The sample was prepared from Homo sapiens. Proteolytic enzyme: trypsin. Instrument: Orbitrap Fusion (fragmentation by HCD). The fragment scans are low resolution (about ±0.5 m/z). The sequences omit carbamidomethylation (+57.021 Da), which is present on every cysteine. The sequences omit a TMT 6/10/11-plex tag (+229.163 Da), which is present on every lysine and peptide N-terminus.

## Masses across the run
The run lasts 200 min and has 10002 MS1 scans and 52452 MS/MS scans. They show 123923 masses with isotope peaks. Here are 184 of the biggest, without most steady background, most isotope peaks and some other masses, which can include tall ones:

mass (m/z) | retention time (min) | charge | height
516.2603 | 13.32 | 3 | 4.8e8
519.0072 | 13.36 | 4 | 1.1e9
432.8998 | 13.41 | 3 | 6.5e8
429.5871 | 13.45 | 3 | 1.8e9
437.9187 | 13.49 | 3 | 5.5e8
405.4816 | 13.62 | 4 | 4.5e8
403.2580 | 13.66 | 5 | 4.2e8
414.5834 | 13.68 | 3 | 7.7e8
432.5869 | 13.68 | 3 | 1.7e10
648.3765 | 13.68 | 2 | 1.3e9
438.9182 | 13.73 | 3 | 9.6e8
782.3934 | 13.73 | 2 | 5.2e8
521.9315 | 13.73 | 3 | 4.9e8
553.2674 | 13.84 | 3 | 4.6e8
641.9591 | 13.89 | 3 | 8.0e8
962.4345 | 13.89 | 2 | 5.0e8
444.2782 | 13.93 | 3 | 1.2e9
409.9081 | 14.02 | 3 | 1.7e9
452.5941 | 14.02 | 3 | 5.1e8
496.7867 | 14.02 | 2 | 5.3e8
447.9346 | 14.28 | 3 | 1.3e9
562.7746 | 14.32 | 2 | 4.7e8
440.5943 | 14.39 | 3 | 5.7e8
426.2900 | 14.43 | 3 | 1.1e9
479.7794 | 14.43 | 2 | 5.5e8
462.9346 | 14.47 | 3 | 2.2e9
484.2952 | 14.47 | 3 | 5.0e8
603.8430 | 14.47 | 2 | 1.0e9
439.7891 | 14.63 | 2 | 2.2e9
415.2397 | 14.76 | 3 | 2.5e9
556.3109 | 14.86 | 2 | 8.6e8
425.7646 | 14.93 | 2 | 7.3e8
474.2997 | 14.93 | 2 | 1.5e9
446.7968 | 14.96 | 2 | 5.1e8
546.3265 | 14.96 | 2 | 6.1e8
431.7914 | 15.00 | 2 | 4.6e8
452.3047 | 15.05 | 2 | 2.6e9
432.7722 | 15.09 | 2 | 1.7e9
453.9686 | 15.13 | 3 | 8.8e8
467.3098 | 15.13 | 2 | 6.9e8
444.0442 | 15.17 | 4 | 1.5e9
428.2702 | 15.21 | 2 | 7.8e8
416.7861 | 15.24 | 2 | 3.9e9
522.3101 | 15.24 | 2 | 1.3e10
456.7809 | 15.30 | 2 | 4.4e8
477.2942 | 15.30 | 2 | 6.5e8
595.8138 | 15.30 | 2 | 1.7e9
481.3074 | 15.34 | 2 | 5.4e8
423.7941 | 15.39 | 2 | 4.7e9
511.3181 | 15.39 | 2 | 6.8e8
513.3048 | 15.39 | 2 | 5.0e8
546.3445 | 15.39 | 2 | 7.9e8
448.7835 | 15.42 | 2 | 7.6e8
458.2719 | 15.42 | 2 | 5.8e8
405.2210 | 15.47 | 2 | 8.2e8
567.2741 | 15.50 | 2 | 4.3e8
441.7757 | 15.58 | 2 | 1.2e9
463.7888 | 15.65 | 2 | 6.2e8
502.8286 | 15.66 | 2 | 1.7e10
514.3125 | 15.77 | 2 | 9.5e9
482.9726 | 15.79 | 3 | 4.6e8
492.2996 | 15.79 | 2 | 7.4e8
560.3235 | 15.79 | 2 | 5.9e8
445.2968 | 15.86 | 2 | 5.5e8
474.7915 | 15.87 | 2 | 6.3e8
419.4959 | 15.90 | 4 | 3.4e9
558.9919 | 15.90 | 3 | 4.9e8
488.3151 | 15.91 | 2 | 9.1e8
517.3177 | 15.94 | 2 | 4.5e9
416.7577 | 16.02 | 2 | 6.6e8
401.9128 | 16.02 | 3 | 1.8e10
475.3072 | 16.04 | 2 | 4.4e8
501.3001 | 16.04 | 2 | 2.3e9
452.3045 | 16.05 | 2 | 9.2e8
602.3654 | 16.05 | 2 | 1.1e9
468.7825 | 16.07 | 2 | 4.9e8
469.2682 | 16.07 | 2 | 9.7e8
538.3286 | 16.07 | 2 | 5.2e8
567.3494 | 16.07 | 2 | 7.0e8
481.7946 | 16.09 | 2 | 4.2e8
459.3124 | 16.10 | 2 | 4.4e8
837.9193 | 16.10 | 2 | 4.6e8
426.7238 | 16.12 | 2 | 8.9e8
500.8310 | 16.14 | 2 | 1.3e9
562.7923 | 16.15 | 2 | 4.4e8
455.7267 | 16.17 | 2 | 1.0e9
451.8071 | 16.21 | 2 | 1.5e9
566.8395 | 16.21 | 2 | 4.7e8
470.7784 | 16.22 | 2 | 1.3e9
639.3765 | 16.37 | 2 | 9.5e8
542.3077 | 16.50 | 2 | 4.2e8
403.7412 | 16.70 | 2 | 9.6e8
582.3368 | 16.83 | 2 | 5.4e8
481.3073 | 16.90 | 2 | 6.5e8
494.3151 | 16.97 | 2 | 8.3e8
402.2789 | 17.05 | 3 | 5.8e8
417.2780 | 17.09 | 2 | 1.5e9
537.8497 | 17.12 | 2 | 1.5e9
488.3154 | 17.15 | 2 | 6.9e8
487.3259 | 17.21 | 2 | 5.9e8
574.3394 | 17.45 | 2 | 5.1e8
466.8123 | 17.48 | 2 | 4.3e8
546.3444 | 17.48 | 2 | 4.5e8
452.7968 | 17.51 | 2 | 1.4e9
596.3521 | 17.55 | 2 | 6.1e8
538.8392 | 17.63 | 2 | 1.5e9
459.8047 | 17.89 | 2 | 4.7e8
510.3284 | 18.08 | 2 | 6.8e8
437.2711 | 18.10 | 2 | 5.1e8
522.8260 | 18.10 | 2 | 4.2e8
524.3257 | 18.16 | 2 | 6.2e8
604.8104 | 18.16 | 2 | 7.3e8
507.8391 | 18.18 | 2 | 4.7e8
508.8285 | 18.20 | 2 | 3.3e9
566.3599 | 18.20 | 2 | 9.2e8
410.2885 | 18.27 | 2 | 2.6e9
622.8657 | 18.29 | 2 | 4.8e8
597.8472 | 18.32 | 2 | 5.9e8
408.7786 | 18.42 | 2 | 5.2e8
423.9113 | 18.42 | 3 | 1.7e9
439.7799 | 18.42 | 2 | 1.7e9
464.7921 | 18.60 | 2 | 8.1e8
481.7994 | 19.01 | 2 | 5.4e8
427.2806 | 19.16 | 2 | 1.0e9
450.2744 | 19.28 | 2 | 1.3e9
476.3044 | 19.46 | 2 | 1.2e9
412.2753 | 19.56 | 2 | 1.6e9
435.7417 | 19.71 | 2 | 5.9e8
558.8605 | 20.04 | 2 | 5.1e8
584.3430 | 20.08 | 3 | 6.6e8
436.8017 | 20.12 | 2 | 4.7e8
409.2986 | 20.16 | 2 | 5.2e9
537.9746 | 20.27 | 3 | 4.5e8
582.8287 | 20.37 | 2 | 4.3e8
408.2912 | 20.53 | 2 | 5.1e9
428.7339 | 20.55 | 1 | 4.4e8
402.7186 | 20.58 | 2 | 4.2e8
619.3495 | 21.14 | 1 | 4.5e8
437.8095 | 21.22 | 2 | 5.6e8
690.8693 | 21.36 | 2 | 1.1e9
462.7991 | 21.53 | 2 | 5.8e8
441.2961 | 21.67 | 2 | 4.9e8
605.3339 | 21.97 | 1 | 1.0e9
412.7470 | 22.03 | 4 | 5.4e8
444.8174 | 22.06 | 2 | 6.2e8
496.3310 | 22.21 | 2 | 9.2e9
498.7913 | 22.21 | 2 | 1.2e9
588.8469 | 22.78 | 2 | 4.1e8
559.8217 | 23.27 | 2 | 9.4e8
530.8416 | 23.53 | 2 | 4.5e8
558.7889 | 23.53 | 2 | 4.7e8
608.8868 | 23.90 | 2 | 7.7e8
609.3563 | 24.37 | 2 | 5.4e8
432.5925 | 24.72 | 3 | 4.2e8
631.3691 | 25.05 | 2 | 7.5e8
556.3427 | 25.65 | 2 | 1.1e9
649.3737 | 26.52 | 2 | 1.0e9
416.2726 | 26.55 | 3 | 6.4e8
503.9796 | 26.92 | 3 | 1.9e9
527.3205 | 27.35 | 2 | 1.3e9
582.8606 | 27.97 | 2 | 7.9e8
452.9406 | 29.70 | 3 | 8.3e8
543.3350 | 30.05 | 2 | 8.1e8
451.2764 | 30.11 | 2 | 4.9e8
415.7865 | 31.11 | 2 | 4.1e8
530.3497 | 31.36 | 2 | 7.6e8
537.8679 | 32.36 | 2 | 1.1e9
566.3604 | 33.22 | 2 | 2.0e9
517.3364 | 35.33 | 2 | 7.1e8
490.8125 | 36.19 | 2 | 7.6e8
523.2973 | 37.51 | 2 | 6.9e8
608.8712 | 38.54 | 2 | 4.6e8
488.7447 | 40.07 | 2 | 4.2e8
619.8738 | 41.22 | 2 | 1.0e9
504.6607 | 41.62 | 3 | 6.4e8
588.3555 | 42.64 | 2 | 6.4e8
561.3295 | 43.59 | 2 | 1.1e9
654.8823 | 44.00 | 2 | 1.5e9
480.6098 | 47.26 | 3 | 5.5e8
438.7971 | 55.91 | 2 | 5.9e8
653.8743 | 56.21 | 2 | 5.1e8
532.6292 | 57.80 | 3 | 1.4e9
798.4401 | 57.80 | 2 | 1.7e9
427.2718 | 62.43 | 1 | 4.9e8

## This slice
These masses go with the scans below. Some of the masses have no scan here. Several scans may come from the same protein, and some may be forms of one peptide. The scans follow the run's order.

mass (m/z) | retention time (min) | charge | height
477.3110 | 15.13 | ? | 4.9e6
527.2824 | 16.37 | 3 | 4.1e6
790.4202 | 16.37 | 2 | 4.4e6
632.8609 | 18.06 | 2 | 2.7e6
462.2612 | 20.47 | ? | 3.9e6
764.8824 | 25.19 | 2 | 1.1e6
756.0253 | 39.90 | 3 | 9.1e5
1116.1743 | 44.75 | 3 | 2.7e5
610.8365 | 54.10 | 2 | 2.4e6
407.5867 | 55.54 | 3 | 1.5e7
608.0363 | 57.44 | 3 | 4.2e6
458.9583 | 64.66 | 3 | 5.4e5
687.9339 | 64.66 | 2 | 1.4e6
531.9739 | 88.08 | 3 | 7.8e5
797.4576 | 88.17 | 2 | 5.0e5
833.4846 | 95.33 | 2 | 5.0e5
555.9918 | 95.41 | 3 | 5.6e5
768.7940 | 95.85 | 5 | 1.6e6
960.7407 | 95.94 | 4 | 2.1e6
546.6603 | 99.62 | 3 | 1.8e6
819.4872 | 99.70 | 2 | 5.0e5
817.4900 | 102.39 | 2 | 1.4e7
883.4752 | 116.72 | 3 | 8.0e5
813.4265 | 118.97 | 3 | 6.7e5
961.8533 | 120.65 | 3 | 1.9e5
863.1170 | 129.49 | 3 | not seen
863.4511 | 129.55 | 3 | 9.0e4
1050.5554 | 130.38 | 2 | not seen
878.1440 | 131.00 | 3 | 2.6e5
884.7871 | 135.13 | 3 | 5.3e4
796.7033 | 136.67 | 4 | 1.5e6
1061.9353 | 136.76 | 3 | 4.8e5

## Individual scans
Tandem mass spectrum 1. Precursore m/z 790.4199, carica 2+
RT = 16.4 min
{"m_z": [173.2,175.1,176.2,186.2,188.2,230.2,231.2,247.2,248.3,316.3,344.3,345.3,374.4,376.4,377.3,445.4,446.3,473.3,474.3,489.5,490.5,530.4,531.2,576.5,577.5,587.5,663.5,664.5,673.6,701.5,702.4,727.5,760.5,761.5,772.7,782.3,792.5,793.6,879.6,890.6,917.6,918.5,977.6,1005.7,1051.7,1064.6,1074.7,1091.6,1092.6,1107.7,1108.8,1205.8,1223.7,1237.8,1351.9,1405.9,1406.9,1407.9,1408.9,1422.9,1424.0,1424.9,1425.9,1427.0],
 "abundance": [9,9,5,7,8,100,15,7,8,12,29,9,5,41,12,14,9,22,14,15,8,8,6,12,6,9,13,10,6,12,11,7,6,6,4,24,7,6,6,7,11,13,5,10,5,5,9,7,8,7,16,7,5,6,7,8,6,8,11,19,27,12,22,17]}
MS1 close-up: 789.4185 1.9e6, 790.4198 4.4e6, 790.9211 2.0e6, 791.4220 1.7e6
First choice: NEGGNSESSLK (99%)
Assignments: 376.4 -> y1 | 489.5 -> y2 | 576.5 -> y3 | 663.5 -> y4 | 792.5 -> y5 | 879.6 -> y6 | 1107.7 -> y9 | 344.3 -> b1 | 473.3 -> b2 | 530.4 -> b3 | 587.5 -> b4 | 701.5 -> b5 | 917.6 -> b7 | 1091.6 -> b9 | 316.3 -> a1 | 445.4 -> a2 | 760.5 -> a6 | 377.3 -> y1 isotope | 577.5 -> y3 isotope

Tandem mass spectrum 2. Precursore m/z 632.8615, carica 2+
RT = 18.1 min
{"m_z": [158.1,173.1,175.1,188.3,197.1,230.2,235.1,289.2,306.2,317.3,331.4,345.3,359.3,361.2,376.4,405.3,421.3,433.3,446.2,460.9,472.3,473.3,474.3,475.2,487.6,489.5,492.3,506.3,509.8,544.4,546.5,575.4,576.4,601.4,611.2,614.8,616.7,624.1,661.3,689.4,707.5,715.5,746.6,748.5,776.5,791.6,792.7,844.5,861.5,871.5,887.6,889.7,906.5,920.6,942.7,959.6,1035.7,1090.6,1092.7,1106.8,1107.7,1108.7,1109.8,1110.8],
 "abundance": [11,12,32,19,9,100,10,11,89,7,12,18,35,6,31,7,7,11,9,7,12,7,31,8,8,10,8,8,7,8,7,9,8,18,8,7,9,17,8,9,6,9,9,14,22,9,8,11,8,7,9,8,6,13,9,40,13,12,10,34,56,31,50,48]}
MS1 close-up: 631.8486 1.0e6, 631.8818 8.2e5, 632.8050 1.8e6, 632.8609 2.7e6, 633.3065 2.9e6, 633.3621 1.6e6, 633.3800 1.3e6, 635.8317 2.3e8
First choice: DETNSIK (95%)
Assignments: 376.4 -> y1 | 489.5 -> y2 | 791.6 -> y5 | 920.6 -> y6 | 460.9 -> y6++ | 345.3 -> b1 | 474.3 -> b2 | 575.4 -> b3 | 689.4 -> b4 | 776.5 -> b5 | 359.3 -> y1-NH3 | 472.3 -> y2-NH3 | 871.5 -> b6-H2O | 317.3 -> a1 | 446.2 -> a2 | 861.5 -> a6 | 624.1 -> p-H2O++ | 475.2 -> b2 isotope

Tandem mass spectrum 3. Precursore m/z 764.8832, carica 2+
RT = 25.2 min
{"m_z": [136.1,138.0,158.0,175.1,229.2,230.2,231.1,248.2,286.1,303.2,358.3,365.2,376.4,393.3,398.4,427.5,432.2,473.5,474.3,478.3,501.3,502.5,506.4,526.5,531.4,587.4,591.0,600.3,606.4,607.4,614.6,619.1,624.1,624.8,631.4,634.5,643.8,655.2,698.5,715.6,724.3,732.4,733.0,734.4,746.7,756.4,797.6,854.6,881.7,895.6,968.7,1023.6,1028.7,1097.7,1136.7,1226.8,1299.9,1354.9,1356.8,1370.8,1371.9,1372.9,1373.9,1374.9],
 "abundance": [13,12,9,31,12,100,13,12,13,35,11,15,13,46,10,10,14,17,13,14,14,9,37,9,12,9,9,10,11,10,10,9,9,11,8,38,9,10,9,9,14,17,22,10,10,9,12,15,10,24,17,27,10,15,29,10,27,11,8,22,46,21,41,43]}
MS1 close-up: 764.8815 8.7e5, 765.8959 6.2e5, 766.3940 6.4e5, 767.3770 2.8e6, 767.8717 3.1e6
First choice: YIQYGNEEQR (99%)
Assignments: 175.1 -> y1 | 303.2 -> y2 | 432.2 -> y3 | 732.4 -> y6 | 895.6 -> y7 | 1023.6 -> y8 | 1136.7 -> y9 | 393.3 -> b1 | 506.4 -> b2 | 634.5 -> b3 | 797.6 -> b4 | 854.6 -> b5 | 968.7 -> b6 | 1097.7 -> b7 | 1226.8 -> b8 | 1354.9 -> b9 | 365.2 -> a1 | 478.3 -> a2 | 606.4 -> a3 | 136.1 -> Imm-Y

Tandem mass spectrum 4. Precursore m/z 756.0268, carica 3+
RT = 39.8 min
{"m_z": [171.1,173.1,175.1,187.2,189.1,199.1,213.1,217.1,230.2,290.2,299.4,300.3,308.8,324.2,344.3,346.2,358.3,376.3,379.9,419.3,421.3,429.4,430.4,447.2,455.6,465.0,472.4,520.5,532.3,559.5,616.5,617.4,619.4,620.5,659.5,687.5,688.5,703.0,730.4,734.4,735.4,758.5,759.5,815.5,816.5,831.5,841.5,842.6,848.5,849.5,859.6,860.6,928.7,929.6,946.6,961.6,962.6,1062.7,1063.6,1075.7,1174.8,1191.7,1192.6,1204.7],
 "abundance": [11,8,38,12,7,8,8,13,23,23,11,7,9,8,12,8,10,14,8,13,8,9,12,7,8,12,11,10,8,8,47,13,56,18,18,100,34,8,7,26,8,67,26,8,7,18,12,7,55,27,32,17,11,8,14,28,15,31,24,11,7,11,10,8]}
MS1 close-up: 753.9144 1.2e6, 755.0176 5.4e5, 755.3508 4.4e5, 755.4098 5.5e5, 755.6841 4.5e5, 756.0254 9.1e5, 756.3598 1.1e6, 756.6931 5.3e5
First choice: QNSGAATSEETLNDSLEDR (99%)
Assignments: 175.1 -> y1 | 290.2 -> y2 | 419.3 -> y3 | 532.3 -> y4 | 619.4 -> y5 | 734.4 -> y6 | 848.5 -> y7 | 961.6 -> y8 | 1062.7 -> y9 | 1191.7 -> y10 | 358.3 -> b1 | 472.4 -> b2 | 559.5 -> b3 | 616.5 -> b4 | 308.8 -> b4++ | 687.5 -> b5 | 344.3 -> b5++ | 758.5 -> b6 | 379.9 -> b6++ | 859.6 -> b7 | 946.6 -> b8 | 1075.7 -> b9 | 1204.7 -> b10 | 841.5 -> b7-H2O | 928.7 -> b8-H2O | 815.5 -> b14-H2O++ | 659.5 -> a5 | 730.4 -> a6 | 831.5 -> a7 or y7-NH3 | 617.4 -> b4 isotope | 620.5 -> y5 isotope | 688.5 -> b5 isotope | 735.4 -> y6 isotope | 759.5 -> b6 isotope | 849.5 -> y7 isotope | 860.6 -> b7 isotope | 962.6 -> y8 isotope | 1063.6 -> y9 isotope | 1192.6 -> y10 isotope

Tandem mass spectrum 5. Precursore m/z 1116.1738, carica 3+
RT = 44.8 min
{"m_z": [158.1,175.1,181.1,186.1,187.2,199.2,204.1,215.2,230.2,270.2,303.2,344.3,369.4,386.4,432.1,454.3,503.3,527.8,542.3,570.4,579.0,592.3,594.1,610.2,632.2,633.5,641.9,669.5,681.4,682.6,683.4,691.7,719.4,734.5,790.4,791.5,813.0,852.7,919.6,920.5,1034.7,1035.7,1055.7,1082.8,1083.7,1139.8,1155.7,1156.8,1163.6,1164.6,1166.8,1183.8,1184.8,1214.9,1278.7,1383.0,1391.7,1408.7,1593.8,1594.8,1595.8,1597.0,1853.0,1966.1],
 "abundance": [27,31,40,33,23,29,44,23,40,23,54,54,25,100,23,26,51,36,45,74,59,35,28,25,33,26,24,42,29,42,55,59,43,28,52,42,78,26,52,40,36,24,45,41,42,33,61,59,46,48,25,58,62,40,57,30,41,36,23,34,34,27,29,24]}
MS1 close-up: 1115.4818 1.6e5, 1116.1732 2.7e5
First choice: RPGASPTGETPTIEEGEEDEDEASEAEGAR picked at isotope +1 (99%)
Assignments: 175.1 -> y1 | 303.2 -> y3 | 432.1 -> y4 | 503.3 -> y5 | 719.4 -> y7 | 790.4 -> y8 | 919.6 -> y9 | 1163.6 -> y11 | 1593.8 -> y15 | 386.4 -> b1 | 1082.8 -> b9 | 1183.8 -> b10 | 691.7 -> b12++ | 1034.7 -> b18++ | 158.1 -> y1-NH3 | 681.4 -> b5-NH3 | 1166.8 -> b10-NH3 | 1278.7 -> y12 or b22++

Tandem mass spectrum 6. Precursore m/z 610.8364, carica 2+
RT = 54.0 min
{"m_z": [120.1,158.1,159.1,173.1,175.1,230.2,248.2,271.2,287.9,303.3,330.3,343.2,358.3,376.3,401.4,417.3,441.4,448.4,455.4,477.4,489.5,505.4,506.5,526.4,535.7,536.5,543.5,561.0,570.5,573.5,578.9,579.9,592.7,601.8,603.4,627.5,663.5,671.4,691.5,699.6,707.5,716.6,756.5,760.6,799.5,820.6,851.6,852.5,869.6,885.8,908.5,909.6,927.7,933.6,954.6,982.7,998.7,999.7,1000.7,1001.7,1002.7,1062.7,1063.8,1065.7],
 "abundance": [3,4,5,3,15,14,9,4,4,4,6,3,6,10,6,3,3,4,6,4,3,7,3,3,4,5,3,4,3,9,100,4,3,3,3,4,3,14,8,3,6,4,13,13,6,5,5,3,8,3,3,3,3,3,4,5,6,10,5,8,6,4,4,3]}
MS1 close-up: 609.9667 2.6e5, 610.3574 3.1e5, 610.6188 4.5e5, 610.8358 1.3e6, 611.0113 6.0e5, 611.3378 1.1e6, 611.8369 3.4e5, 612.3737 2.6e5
First choice: QM[Oxidation]WEILR (99%)
Assignments: 175.1 -> y1 | 401.4 -> y3 | 716.6 -> y5 | 358.3 -> b1 | 505.4 -> b2 | 691.5 -> b3 | 820.6 -> b4 | 933.6 -> b5 | 699.6 -> y5-NH3 | 330.3 -> a1 | 477.4 -> a2 | 663.5 -> a3 | 506.5 -> b2 isotope

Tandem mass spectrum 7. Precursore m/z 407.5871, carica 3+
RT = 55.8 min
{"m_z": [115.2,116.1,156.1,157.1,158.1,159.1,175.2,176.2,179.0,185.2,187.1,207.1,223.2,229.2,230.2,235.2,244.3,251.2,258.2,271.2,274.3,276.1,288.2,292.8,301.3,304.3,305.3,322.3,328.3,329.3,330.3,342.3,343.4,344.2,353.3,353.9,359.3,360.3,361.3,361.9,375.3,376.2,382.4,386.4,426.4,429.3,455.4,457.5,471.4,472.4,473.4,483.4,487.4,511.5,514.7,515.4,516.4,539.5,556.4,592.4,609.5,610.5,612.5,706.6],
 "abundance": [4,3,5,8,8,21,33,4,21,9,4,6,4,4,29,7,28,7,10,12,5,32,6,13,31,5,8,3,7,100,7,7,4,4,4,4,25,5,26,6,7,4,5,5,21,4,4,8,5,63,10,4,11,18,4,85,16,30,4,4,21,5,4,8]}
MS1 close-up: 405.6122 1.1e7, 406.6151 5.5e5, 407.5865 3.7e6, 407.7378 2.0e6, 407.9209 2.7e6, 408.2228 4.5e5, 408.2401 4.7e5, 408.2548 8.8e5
First choice: VWPHLALR (99%)
Assignments: 175.2 -> y1 | 288.2 -> y2 | 359.3 -> y3 | 472.4 -> y4 | 609.5 -> y5 | 305.3 -> y5++ | 706.6 -> y6 | 353.9 -> y6++ | 329.3 -> b1 | 515.4 -> b2 | 612.5 -> b3 | 375.3 -> b4++ | 157.1 -> y1-H2O | 271.2 -> y2-NH3 | 342.3 -> y3-NH3 | 301.3 -> a1 | 487.4 -> a2 | 159.1 -> Imm-W | 360.3 -> y3 isotope | 473.4 -> y4 isotope | 516.4 -> b2 isotope | 610.5 -> y5 isotope

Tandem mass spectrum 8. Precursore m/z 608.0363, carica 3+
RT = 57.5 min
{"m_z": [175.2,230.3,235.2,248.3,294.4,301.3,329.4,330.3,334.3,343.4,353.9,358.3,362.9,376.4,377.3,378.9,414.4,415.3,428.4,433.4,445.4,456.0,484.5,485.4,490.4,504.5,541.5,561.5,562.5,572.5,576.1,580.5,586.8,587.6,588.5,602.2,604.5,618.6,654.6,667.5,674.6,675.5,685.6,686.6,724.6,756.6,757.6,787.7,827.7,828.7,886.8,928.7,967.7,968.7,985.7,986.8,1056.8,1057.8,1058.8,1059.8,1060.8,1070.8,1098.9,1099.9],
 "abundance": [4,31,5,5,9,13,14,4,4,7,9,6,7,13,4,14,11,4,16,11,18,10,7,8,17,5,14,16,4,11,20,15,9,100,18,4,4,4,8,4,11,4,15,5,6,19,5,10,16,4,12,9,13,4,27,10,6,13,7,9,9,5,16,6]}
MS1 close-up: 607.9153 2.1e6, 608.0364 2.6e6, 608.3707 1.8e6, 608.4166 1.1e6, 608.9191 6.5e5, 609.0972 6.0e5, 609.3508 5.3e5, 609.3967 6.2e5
First choice: AIASLAATGLHPGGK (99%)
Assignments: 376.4 -> y1 | 433.4 -> y2 | 490.4 -> y3 | 587.6 -> y4 | 294.4 -> y4++ | 724.6 -> y5 | 362.9 -> y5++ | 301.3 -> b1 | 485.4 -> b3 | 572.5 -> b4 | 685.6 -> b5 | 756.6 -> b6 | 827.7 -> b7 | 928.7 -> b8 | 985.7 -> b9 | 1098.9 -> b10 | 618.6 -> b11++ | 358.3 -> y1-H2O | 456.0 -> b8-H2O++ | 967.7 -> b9-H2O | 484.5 -> b9-H2O++ | 414.4 -> b2 or b7++ | 602.2 -> p-H2O+++ | 377.3 -> y1 isotope | 588.5 -> y4 isotope | 757.6 -> b6 isotope | 828.7 -> b7 isotope | 968.7 -> b9-H2O isotope | 986.8 -> b9 isotope | 1099.9 -> b10 isotope

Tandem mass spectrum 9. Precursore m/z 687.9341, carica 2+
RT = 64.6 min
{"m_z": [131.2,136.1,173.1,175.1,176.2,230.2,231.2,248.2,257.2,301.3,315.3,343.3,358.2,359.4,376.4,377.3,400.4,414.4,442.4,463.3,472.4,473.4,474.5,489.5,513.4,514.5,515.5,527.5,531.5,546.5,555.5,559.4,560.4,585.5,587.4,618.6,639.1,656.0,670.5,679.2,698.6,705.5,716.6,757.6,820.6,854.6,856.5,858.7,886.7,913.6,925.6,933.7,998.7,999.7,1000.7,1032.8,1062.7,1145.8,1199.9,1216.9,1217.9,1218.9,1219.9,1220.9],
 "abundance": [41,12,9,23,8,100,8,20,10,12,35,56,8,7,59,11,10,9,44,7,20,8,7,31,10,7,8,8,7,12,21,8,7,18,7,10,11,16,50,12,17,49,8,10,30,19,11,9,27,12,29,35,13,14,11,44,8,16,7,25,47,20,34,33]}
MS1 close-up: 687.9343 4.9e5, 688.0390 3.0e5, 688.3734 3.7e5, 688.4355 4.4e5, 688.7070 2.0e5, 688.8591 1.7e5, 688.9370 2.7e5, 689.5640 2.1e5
First choice: IVIDSEIK (99%)
Assignments: 376.4 -> y1 | 489.5 -> y2 | 618.6 -> y3 | 705.5 -> y4 | 820.6 -> y5 | 933.7 -> y6 | 1032.8 -> y7 | 343.3 -> b1 | 442.4 -> b2 | 555.5 -> b3 | 670.5 -> b4 | 757.6 -> b5 | 886.7 -> b6 | 999.7 -> b7 | 358.2 -> y1-H2O | 472.4 -> y2-NH3 | 315.3 -> a1 | 414.4 -> a2 | 527.5 -> a3 | 679.2 -> p-H2O++ | 377.3 -> y1 isotope | 473.4 -> y2-NH3 isotope | 1000.7 -> b7 isotope

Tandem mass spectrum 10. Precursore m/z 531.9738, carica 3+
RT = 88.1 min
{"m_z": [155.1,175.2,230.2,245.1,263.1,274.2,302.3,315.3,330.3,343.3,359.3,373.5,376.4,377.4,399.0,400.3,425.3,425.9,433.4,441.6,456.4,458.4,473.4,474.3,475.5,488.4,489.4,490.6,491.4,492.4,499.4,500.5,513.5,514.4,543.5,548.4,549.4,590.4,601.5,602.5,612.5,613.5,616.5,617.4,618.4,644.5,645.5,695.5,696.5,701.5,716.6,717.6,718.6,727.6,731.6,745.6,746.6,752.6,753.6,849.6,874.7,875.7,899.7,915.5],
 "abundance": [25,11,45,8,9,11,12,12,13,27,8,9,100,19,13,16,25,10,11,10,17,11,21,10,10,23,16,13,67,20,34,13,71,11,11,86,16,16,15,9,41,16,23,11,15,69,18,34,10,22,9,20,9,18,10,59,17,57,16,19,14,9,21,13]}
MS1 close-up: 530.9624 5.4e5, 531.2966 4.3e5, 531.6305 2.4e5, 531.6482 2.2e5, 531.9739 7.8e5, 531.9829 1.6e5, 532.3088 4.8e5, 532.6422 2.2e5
First choice: ILGMTPGFGDK (99%)
Assignments: 376.4 -> y1 | 491.4 -> y2 | 548.4 -> y3 | 695.5 -> y4 | 752.6 -> y5 | 849.6 -> y6 | 425.3 -> y6++ | 343.3 -> b1 | 456.4 -> b2 | 513.5 -> b3 | 644.5 -> b4 | 745.6 -> b5 | 373.5 -> b5++ | 899.7 -> b7 | 359.3 -> y1-NH3 | 473.4 -> y2-H2O | 727.6 -> b5-H2O | 377.4 -> y1 isotope | 492.4 -> y2 isotope | 514.4 -> b3 isotope | 549.4 -> y3 isotope | 645.5 -> b4 isotope | 696.5 -> y4 isotope | 746.6 -> b5 isotope | 753.6 -> y5 isotope

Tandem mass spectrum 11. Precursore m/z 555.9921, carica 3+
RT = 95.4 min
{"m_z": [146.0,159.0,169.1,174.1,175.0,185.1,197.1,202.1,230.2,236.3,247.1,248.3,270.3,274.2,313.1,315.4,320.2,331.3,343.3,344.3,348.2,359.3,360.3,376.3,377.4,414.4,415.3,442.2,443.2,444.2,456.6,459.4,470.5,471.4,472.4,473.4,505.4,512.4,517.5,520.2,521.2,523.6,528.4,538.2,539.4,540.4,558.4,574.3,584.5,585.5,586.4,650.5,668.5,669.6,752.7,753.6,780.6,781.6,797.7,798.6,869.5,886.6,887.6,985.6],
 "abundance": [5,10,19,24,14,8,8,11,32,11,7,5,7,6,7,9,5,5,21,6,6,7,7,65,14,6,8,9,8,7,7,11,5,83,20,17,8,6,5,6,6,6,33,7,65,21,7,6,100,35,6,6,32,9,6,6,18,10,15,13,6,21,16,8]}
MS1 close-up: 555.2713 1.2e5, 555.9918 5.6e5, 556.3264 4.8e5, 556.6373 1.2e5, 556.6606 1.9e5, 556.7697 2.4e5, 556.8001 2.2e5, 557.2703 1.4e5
First choice: LQLPVW[Dioxidation]EYK (90%)
Assignments: 376.3 -> y1 | 539.4 -> y2 | 270.3 -> y2++ | 668.5 -> y3 | 886.6 -> y4 | 985.6 -> y5 | 343.3 -> b1 | 471.4 -> b2 | 236.3 -> b2++ | 584.5 -> b3 | 780.6 -> b5 | 359.3 -> y1-NH3 | 650.5 -> y3-H2O | 869.5 -> y4-NH3 | 315.4 -> a1 | 377.4 -> y1 isotope | 472.4 -> b2 isotope | 540.4 -> y2 isotope | 585.5 -> b3 isotope | 669.6 -> y3 isotope | 781.6 -> b5 isotope

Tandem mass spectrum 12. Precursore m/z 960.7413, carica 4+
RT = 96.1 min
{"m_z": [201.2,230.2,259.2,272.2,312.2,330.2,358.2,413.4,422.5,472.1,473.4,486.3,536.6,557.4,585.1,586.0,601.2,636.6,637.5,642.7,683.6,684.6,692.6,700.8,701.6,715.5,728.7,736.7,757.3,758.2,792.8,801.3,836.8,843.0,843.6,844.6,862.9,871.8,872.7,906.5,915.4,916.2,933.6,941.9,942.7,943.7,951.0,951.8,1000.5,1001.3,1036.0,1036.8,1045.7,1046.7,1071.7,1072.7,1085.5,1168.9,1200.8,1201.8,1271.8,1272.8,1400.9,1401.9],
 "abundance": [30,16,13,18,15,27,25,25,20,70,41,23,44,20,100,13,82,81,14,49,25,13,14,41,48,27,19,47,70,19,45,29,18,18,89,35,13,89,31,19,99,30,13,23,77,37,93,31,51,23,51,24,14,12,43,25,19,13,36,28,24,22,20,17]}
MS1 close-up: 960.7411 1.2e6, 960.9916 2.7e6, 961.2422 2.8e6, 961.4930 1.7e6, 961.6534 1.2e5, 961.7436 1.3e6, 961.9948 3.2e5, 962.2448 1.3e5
First choice: GAQAGTQVEEAEAEAVAVASGTAGGDDGGASGRPLPK (99%)
Assignments: 473.4 -> y2 | 683.6 -> y4 | 1168.9 -> y10 | 585.1 -> y10++ | 642.7 -> y11++ | 728.7 -> y13++ | 757.3 -> y14++ | 792.8 -> y15++ | 843.0 -> y16++ | 871.8 -> y17++ | 915.4 -> y18++ | 951.0 -> y19++ | 1000.5 -> y20++ | 1036.0 -> y21++ | 1085.5 -> y22++ | 486.3 -> b3 | 557.4 -> b4 | 715.5 -> b6 | 843.6 -> b7 | 422.5 -> b7++ | 942.7 -> b8 | 1071.7 -> b9 | 1200.8 -> b10 | 1271.8 -> b11 | 1400.9 -> b12 | 684.6 -> y4 isotope | 844.6 -> b7 isotope | 943.7 -> b8 isotope | 1072.7 -> b9 isotope | 1201.8 -> b10 isotope | 1272.8 -> b11 isotope | 1401.9 -> b12 isotope

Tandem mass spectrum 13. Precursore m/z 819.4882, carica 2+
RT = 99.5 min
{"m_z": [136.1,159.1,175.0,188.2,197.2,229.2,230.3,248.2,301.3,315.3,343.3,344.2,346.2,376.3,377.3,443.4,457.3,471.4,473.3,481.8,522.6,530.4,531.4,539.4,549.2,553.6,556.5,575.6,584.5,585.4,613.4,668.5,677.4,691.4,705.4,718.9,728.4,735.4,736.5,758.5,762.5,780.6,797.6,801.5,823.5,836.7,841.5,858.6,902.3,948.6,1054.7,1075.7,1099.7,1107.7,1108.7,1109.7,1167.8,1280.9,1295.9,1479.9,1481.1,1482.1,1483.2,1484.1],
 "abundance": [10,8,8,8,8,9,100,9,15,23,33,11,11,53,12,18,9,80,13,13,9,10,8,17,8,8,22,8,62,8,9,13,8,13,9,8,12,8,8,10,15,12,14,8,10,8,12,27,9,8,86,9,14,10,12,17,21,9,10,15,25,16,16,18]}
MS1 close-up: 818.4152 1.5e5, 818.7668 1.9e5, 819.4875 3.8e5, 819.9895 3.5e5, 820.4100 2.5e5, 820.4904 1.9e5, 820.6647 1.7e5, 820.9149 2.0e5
Relative to scan 11, this peptide measures about 27.99 Da lighter. Shared peaks include that scan's b1, b2, b3, b5, y1, y2 and y3. Moved by the same mass: that scan's y4 to 858.6.
First choice: LQLPVW[Trp->Kynurenin]EYK (90%)
Assignments: 376.3 -> y1 | 539.4 -> y2 | 668.5 -> y3 | 858.6 -> y4 | 1054.7 -> y6 | 1167.8 -> y7 | 1295.9 -> y8 | 343.3 -> b1 | 471.4 -> b2 | 584.5 -> b3 | 780.6 -> b5 | 1099.7 -> b7 | 841.5 -> y4-NH3 | 575.6 -> y7-H2O++ | 762.5 -> b5-H2O | 315.3 -> a1 | 443.4 -> a2 | 556.5 -> a3 | 136.1 -> Imm-Y | 377.3 -> y1 isotope | 585.4 -> b3 isotope

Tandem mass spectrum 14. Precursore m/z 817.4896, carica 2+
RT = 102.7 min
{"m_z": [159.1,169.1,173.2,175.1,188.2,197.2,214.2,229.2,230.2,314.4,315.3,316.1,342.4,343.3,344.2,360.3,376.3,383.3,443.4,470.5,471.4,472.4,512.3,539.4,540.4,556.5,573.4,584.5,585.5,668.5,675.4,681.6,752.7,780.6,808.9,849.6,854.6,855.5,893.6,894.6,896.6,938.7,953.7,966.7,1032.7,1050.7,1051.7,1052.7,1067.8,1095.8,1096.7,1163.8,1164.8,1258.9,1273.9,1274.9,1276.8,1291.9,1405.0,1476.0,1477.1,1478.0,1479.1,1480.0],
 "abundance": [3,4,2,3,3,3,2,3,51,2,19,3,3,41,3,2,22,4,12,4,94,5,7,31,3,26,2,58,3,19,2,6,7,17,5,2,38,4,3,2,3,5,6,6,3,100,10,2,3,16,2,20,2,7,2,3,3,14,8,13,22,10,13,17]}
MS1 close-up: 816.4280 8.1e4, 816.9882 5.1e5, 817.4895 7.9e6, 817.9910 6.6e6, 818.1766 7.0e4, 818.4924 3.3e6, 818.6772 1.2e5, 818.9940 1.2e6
Compared with scan 13, the neutral mass is about 4.00 Da lighter. Recurring here: that scan's b1, b2, b3, b5, y1, y2 and y3. Moved by the same mass: that scan's b7 to 1095.8, y4 to 854.6, y6 to 1050.7, y7 to 1163.8, y8 to 1291.9.
First choice: LQLPVWEYK (99%)
Assignments: 376.3 -> y1 | 539.4 -> y2 | 668.5 -> y3 | 854.6 -> y4 | 953.7 -> y5 | 1050.7 -> y6 | 1163.8 -> y7 | 1291.9 -> y8 | 343.3 -> b1 | 471.4 -> b2 | 584.5 -> b3 | 681.6 -> b4 | 780.6 -> b5 | 966.7 -> b6 | 1095.8 -> b7 | 1258.9 -> b8 | 1032.7 -> y6-H2O | 573.4 -> y7-H2O++ | 1273.9 -> y8-H2O | 1274.9 -> y8-NH3 | 315.3 -> a1 | 443.4 -> a2 | 556.5 -> a3 | 752.7 -> a5 | 938.7 -> a6 | 1067.8 -> a7 | 159.1 -> Imm-W | 472.4 -> b2 isotope | 540.4 -> y2 isotope | 585.5 -> b3 isotope | 855.5 -> y4 isotope | 1051.7 -> y6 isotope | 1096.7 -> b7 isotope | 1164.8 -> y7 isotope

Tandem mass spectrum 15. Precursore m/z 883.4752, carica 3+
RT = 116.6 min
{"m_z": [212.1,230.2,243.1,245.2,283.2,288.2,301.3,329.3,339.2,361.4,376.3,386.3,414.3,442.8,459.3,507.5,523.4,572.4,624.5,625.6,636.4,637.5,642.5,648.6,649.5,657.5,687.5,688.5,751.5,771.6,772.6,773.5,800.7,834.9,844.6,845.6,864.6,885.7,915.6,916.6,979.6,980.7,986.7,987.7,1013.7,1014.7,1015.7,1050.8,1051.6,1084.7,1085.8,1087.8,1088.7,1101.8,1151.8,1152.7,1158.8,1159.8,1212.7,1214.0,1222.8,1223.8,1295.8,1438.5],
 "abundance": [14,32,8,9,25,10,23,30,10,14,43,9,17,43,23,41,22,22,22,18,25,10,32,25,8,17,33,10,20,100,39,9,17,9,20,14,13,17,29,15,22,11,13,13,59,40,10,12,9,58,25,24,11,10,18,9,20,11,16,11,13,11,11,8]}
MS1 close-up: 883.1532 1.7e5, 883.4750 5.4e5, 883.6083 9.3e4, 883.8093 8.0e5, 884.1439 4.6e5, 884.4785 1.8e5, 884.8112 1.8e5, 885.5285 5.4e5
First choice: VPTDEIEAQTLATADLDLM[Oxidation]K (99%)
Assignments: 376.3 -> y1 | 523.4 -> y2 | 636.4 -> y3 | 751.5 -> y4 | 864.6 -> y5 | 979.6 -> y6 | 1050.8 -> y7 | 1151.8 -> y8 | 1222.8 -> y9 | 329.3 -> b1 | 642.5 -> b4 | 771.6 -> b5 | 442.8 -> b6++ | 1013.7 -> b7 | 507.5 -> b7++ | 1084.7 -> b8 | 1212.7 -> b9 | 657.5 -> b10++ | 624.5 -> b4-H2O | 648.6 -> b10-H2O++ | 301.3 -> a1 | 637.5 -> y3 isotope | 772.6 -> b5 isotope | 980.7 -> y6 isotope | 1014.7 -> b7 isotope | 1051.6 -> y7 isotope | 1085.8 -> b8 isotope | 1152.7 -> y8 isotope | 1223.8 -> y9 isotope

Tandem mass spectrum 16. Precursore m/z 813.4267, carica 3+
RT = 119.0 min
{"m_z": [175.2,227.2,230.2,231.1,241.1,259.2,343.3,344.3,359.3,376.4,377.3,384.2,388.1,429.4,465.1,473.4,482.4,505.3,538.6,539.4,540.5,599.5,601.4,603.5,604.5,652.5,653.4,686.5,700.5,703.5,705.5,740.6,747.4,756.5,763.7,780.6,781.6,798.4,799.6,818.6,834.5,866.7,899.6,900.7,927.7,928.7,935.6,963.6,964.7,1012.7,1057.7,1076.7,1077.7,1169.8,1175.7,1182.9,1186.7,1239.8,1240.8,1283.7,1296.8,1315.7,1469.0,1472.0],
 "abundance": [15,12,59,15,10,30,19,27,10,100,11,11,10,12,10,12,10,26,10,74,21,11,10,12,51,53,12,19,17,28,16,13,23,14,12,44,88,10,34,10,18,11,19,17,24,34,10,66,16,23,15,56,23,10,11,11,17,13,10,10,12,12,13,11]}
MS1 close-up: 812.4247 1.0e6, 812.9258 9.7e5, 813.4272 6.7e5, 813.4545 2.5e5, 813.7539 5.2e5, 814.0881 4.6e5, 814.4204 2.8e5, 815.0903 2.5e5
First choice: NM[Oxidation]LTEELYGNTFQLYK (99%)
Assignments: 376.4 -> y1 | 539.4 -> y2 | 652.5 -> y3 | 780.6 -> y4 | 927.7 -> y5 | 344.3 -> b1 | 604.5 -> b3 | 705.5 -> b4 | 834.5 -> b5 | 963.6 -> b6 | 1076.7 -> b7 | 1239.8 -> b8 | 1296.8 -> b9 | 756.5 -> b11++ | 473.4 -> b2-H2O | 747.4 -> b11-H2O++ | 935.6 -> a6 | 377.3 -> y1 isotope | 540.5 -> y2 isotope | 653.4 -> y3 isotope | 964.7 -> b6 isotope | 1077.7 -> b7 isotope | 1240.8 -> b8 isotope

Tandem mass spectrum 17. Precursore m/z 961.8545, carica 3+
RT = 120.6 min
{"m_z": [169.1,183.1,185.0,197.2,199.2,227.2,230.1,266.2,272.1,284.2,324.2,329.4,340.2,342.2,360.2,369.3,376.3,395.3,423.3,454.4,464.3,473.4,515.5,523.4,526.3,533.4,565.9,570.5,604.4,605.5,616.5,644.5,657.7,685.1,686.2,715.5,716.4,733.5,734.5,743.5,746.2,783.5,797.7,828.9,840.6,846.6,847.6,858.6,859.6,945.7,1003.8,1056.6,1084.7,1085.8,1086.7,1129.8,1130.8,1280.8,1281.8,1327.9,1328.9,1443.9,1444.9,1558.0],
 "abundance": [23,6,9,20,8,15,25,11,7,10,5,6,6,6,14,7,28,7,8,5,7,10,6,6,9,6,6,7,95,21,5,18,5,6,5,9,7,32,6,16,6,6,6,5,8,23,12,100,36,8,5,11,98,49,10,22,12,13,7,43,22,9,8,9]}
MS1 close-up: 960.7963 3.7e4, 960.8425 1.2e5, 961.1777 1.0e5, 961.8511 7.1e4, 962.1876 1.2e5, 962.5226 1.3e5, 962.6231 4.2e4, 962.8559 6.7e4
First choice: VEGEVDPEPVYIPTPSVIEPMK (99%)
Assignments: 376.3 -> y1 | 604.4 -> y3 | 733.5 -> y4 | 846.6 -> y5 | 945.7 -> y6 | 473.4 -> y6++ | 1129.8 -> y8 | 1327.9 -> y10 | 329.4 -> b1 | 515.5 -> b3 | 644.5 -> b4 | 743.5 -> b5 | 858.6 -> b6 | 1084.7 -> b8 | 1280.8 -> b10 | 1443.9 -> b11 | 840.6 -> b6-H2O | 1056.6 -> a8 | 715.5 -> y4-H2O or a5 | 605.5 -> y3 isotope | 734.5 -> y4 isotope | 847.6 -> y5 isotope | 859.6 -> b6 isotope | 1085.8 -> b8 isotope | 1130.8 -> y8 isotope | 1281.8 -> b10 isotope | 1328.9 -> y10 isotope | 1444.9 -> b11 isotope

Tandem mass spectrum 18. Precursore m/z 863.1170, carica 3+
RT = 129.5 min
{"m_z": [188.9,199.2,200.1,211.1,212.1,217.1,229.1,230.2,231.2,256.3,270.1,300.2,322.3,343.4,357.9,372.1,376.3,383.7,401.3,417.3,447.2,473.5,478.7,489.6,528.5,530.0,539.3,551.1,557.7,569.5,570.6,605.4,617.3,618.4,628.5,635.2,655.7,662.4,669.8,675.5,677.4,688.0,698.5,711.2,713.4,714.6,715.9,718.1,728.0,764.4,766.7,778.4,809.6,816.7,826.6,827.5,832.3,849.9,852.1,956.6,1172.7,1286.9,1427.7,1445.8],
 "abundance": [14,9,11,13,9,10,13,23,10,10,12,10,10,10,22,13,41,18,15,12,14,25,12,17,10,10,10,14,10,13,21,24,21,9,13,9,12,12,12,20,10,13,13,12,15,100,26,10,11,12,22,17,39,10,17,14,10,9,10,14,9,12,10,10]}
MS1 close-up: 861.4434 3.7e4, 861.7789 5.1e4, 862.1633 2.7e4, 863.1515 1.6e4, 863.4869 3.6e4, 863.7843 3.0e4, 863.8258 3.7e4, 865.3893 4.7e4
First choice: DFLGFM[Oxidation]DTDSALSEVPQLK (99%)
Assignments: 376.3 -> y1 | 188.9 -> y1++ | 489.6 -> y2 | 617.3 -> y3 | 714.6 -> y4 | 357.9 -> y4++ | 816.7 -> y13++ | 605.4 -> b3 | 662.4 -> b4 | 809.6 -> b5 | 956.6 -> b6 | 1172.7 -> b8 | 688.0 -> b10++ | 1445.8 -> b11 | 618.4 -> y3 isotope

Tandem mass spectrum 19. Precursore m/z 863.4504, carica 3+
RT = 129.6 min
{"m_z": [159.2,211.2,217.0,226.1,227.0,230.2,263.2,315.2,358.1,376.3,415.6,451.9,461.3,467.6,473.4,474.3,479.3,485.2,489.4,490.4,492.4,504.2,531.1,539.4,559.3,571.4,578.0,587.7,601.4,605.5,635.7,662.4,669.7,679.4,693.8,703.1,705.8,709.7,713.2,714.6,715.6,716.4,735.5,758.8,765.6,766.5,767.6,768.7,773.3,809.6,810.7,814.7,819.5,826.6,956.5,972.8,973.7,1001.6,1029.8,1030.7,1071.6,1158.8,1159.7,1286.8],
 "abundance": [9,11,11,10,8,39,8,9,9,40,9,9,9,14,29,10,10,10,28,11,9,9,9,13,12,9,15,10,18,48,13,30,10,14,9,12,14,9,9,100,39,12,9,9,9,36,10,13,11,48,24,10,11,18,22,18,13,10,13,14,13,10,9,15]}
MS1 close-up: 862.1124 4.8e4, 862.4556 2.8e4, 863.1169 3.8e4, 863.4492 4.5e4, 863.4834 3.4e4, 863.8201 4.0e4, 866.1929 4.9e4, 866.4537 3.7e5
First choice: DFLGFM[Oxidation]DTDSALSEVPQLK picked at isotope +1 (95%)
Assignments: 376.3 -> y1 | 489.4 -> y2 | 714.6 -> y4 | 1029.8 -> y7 | 492.4 -> b2 | 605.5 -> b3 | 662.4 -> b4 | 809.6 -> b5 | 956.5 -> b6 | 1071.6 -> b7 | 490.4 -> y2 isotope | 715.6 -> y4 isotope | 810.7 -> b5 isotope

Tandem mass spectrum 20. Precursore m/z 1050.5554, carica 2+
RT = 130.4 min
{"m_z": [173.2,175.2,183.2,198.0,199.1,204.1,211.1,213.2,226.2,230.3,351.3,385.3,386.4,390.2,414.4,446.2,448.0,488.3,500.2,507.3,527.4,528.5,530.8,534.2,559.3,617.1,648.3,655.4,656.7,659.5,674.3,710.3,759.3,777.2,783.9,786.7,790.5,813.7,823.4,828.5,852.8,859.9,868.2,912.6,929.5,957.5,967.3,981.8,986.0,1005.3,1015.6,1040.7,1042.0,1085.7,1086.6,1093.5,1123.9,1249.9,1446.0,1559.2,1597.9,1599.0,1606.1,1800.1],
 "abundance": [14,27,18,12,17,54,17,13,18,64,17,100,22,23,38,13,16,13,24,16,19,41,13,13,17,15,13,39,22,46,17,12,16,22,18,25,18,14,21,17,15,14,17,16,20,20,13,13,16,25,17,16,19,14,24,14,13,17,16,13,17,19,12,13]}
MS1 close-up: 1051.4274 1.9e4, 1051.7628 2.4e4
First choice: ALLQMVEAAGAAEDDPLR picked at isotope +1 (70%)
Assignments: 175.2 -> y1 | 385.3 -> y3 | 500.2 -> y4 | 414.4 -> b2 | 527.4 -> b3 | 655.4 -> b4 | 786.7 -> b5 or y15++ | 1085.7 -> b8 or y11

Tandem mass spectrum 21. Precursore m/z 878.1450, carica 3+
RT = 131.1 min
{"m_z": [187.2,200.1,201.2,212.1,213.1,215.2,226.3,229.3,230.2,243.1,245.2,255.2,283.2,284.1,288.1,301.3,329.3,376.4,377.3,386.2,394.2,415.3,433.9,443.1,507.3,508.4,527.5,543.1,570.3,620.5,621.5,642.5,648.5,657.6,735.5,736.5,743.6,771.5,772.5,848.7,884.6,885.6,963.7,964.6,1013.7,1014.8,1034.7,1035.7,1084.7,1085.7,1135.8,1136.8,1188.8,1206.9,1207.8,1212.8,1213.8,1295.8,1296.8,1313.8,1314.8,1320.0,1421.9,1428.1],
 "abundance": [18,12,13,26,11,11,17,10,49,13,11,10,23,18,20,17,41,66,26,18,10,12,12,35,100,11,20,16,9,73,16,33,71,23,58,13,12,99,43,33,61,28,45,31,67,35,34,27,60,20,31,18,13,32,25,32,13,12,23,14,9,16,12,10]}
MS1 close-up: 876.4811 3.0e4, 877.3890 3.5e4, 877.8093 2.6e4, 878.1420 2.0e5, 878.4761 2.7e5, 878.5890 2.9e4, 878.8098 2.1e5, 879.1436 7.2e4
Compared with scan 15, the neutral mass is about 15.99 Da lighter. The peaks in common include scan 15's b1, b4, b5, b7, b8, b9, b10++ and y1. Moved by the same mass: that scan's y2 to 507.3, y3 to 620.5, y4 to 735.5, y5 to 848.7, y6 to 963.7.
First choice: VPTDEIEAQTLATADLDLMK (99%)
Assignments: 376.4 -> y1 | 507.3 -> y2 | 620.5 -> y3 | 735.5 -> y4 | 848.7 -> y5 | 963.7 -> y6 | 1034.7 -> y7 | 1135.8 -> y8 | 1206.9 -> y9 | 1320.0 -> y10 | 329.3 -> b1 | 527.5 -> b3 | 642.5 -> b4 | 771.5 -> b5 | 884.6 -> b6 | 1013.7 -> b7 | 1084.7 -> b8 | 543.1 -> b8++ | 1212.8 -> b9 | 1313.8 -> b10 | 657.6 -> b10++ | 1188.8 -> y9-H2O | 1295.8 -> b10-H2O | 1296.8 -> b10-NH3 | 648.5 -> b10-H2O++ | 301.3 -> a1 | 508.4 -> y2 isotope | 621.5 -> y3 isotope | 736.5 -> y4 isotope | 772.5 -> b5 isotope | 885.6 -> b6 isotope | 964.6 -> y6 isotope | 1014.8 -> b7 isotope | 1035.7 -> y7 isotope | 1085.7 -> b8 isotope | 1136.8 -> y8 isotope | 1207.8 -> y9 isotope | 1213.8 -> b9 isotope | 1314.8 -> b10 isotope

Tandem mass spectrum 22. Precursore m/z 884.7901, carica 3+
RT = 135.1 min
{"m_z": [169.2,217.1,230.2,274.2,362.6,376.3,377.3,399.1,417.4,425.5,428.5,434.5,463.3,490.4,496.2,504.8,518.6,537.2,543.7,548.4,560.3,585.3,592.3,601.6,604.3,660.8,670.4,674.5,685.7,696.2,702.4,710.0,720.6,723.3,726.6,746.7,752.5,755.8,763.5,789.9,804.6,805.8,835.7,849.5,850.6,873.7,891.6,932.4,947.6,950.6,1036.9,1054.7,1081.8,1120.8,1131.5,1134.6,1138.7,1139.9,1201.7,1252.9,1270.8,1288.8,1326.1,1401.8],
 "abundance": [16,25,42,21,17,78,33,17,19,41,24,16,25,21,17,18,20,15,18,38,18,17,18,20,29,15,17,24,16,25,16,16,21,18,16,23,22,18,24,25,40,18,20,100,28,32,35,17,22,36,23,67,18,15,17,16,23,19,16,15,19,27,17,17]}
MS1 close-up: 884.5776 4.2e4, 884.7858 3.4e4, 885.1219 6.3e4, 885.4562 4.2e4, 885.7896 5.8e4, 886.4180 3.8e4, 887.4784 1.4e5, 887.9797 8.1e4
Relative to scan 10, the neutral mass is about 1058.45 Da heavier. Recurring here: scan 10's y1, y3, y5, y6 and y6++. Moved by the same mass: scan 10's b1 to 1401.8 (b10 here).
First choice: FINEASYM[Oxidation]SILGMTPGFGDK (99%)
Assignments: 376.3 -> y1 | 548.4 -> y3 | 752.5 -> y5 | 849.5 -> y6 | 425.5 -> y6++ | 950.6 -> y7 | 726.6 -> y12++ | 490.4 -> b2 | 604.3 -> b3 | 804.6 -> b5 | 891.6 -> b6 | 1054.7 -> b7 | 1201.7 -> b8 | 601.6 -> b8++ | 1288.8 -> b9 | 1401.8 -> b10 | 1081.8 -> b18++ or y8 | 1138.7 -> y9 or y19++ | 850.6 -> y6 isotope

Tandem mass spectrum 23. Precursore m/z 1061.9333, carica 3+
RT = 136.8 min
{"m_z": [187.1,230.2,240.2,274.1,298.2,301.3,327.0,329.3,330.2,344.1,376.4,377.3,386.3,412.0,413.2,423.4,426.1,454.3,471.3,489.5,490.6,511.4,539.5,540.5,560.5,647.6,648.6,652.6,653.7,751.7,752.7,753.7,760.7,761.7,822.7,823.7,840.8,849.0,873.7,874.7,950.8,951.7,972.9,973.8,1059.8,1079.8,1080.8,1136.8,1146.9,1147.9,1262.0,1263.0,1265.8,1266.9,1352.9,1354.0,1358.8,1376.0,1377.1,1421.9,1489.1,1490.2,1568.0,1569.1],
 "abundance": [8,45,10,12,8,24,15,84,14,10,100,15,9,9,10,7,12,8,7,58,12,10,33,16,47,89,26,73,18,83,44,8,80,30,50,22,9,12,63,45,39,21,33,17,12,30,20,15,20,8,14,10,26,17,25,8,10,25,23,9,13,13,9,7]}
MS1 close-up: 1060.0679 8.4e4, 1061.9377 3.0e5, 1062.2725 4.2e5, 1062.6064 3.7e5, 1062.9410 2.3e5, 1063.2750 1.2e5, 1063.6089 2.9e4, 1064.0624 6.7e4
First choice: VPILVAQEGESSQQLNDSSVIISALK (99%)
Assignments: 376.4 -> y1 | 489.5 -> y2 | 560.5 -> y3 | 647.6 -> y4 | 760.7 -> y5 | 873.7 -> y6 | 972.9 -> y7 | 1059.8 -> y8 | 1146.9 -> y9 | 1262.0 -> y10 | 1376.0 -> y11 | 1489.1 -> y12 | 329.3 -> b1 | 539.5 -> b3 | 652.6 -> b4 | 327.0 -> b4++ | 751.7 -> b5 | 822.7 -> b6 | 412.0 -> b6++ | 950.8 -> b7 | 1079.8 -> b8 | 1136.8 -> b9 | 1265.8 -> b10 | 1352.9 -> b11 | 1568.0 -> b13 | 1358.8 -> y11-NH3 | 1421.9 -> b12-H2O | 301.3 -> a1 | 377.3 -> y1 isotope | 490.6 -> y2 isotope | 540.5 -> b3 isotope | 648.6 -> y4 isotope | 653.7 -> b4 isotope | 752.7 -> b5 isotope | 761.7 -> y5 isotope | 823.7 -> b6 isotope | 874.7 -> y6 isotope | 951.7 -> b7 isotope | 973.8 -> y7 isotope | 1080.8 -> b8 isotope | 1147.9 -> y9 isotope | 1263.0 -> y10 isotope | 1354.0 -> b11 isotope | 1377.1 -> y11 isotope | 1490.2 -> y12 isotope | 1569.1 -> b13 isotope

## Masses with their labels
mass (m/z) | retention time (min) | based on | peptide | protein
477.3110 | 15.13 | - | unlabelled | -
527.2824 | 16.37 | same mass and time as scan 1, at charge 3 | NEGGNSESSLK | MGA
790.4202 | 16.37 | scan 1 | NEGGNSESSLK | MGA
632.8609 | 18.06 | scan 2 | DETNSIK | MGA
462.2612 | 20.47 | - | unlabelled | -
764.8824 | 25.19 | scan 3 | YIQYGNEEQR | PUM3
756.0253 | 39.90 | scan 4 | QNSGAATSEETLNDSLEDR | MGA
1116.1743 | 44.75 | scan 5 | RPGASPTGETPTIEEGEEDEDEASEAEGAR picked at isotope +1 | SLC4A2
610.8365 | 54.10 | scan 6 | QM[Oxidation]WEILR | PUM3
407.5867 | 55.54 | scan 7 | VWPHLALR | FOXRED1
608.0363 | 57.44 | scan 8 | AIASLAATGLHPGGK | PUM3
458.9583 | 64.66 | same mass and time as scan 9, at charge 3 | IVIDSEIK | MGA
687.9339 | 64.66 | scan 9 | IVIDSEIK | MGA
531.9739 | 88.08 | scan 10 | ILGMTPGFGDK | GLUD1
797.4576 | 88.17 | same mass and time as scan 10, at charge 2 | ILGMTPGFGDK | GLUD1
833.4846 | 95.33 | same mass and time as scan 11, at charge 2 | LQLPVW[Dioxidation]EYK | DHX15
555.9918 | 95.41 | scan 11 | LQLPVW[Dioxidation]EYK | DHX15
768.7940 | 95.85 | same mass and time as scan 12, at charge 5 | GAQAGTQVEEAEAEAVAVASGTAGGDDGGASGRPLPK | SLC4A2
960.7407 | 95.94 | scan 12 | GAQAGTQVEEAEAEAVAVASGTAGGDDGGASGRPLPK | SLC4A2
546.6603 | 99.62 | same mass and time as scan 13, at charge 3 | LQLPVW[Trp->Kynurenin]EYK | DHX15
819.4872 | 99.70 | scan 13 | LQLPVW[Trp->Kynurenin]EYK | DHX15
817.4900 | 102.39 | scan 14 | LQLPVWEYK | DHX15
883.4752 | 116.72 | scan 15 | VPTDEIEAQTLATADLDLM[Oxidation]K | SLC4A2
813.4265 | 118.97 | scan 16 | NM[Oxidation]LTEELYGNTFQLYK | PUM3
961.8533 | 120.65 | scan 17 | VEGEVDPEPVYIPTPSVIEPMK | MGA
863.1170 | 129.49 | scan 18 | DFLGFM[Oxidation]DTDSALSEVPQLK | MGA
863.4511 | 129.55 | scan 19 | DFLGFM[Oxidation]DTDSALSEVPQLK picked at isotope +1 | MGA
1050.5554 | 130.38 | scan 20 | ALLQMVEAAGAAEDDPLR picked at isotope +1 (uncertain) | SLC4A2, if the peptide is right
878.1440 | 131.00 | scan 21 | VPTDEIEAQTLATADLDLMK | SLC4A2
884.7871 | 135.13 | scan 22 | FINEASYM[Oxidation]SILGMTPGFGDK | GLUD1
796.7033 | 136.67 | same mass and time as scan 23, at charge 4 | VPILVAQEGESSQQLNDSSVIISALK | PTGES2
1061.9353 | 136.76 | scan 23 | VPILVAQEGESSQQLNDSSVIISALK | PTGES2

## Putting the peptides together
- Scans 1, 2, 4, 9, 17, 18 and 19: 6 peptides of MAX gene-associated protein (MGA, Q8IWI9). These scans cover residues 331-349, 807-817, 1163-1184, 1979-1985, 2010-2028 and 2928-2935 of its 3065 residues.
- Scans 3, 6, 8 and 16: 4 peptides of Pumilio homolog 3 (PUM3, Q15397). These scans cover residues 140-146, 186-195, 269-284 and 528-542 of its 648 residues.
- Scans 5, 12, 15 and 21: 3 peptides of Anion exchange protein 2 (SLC4A2, P04920). These scans cover residues 109-138, 189-225 and 255-274 of its 1241 residues. Scan 20 may belong here too.
- Scans 10 and 22: 2 peptides of Glutamate dehydrogenase 1, mitochondrial (GLUD1, P00367). These scans cover residues 283-302 of its 558 residues.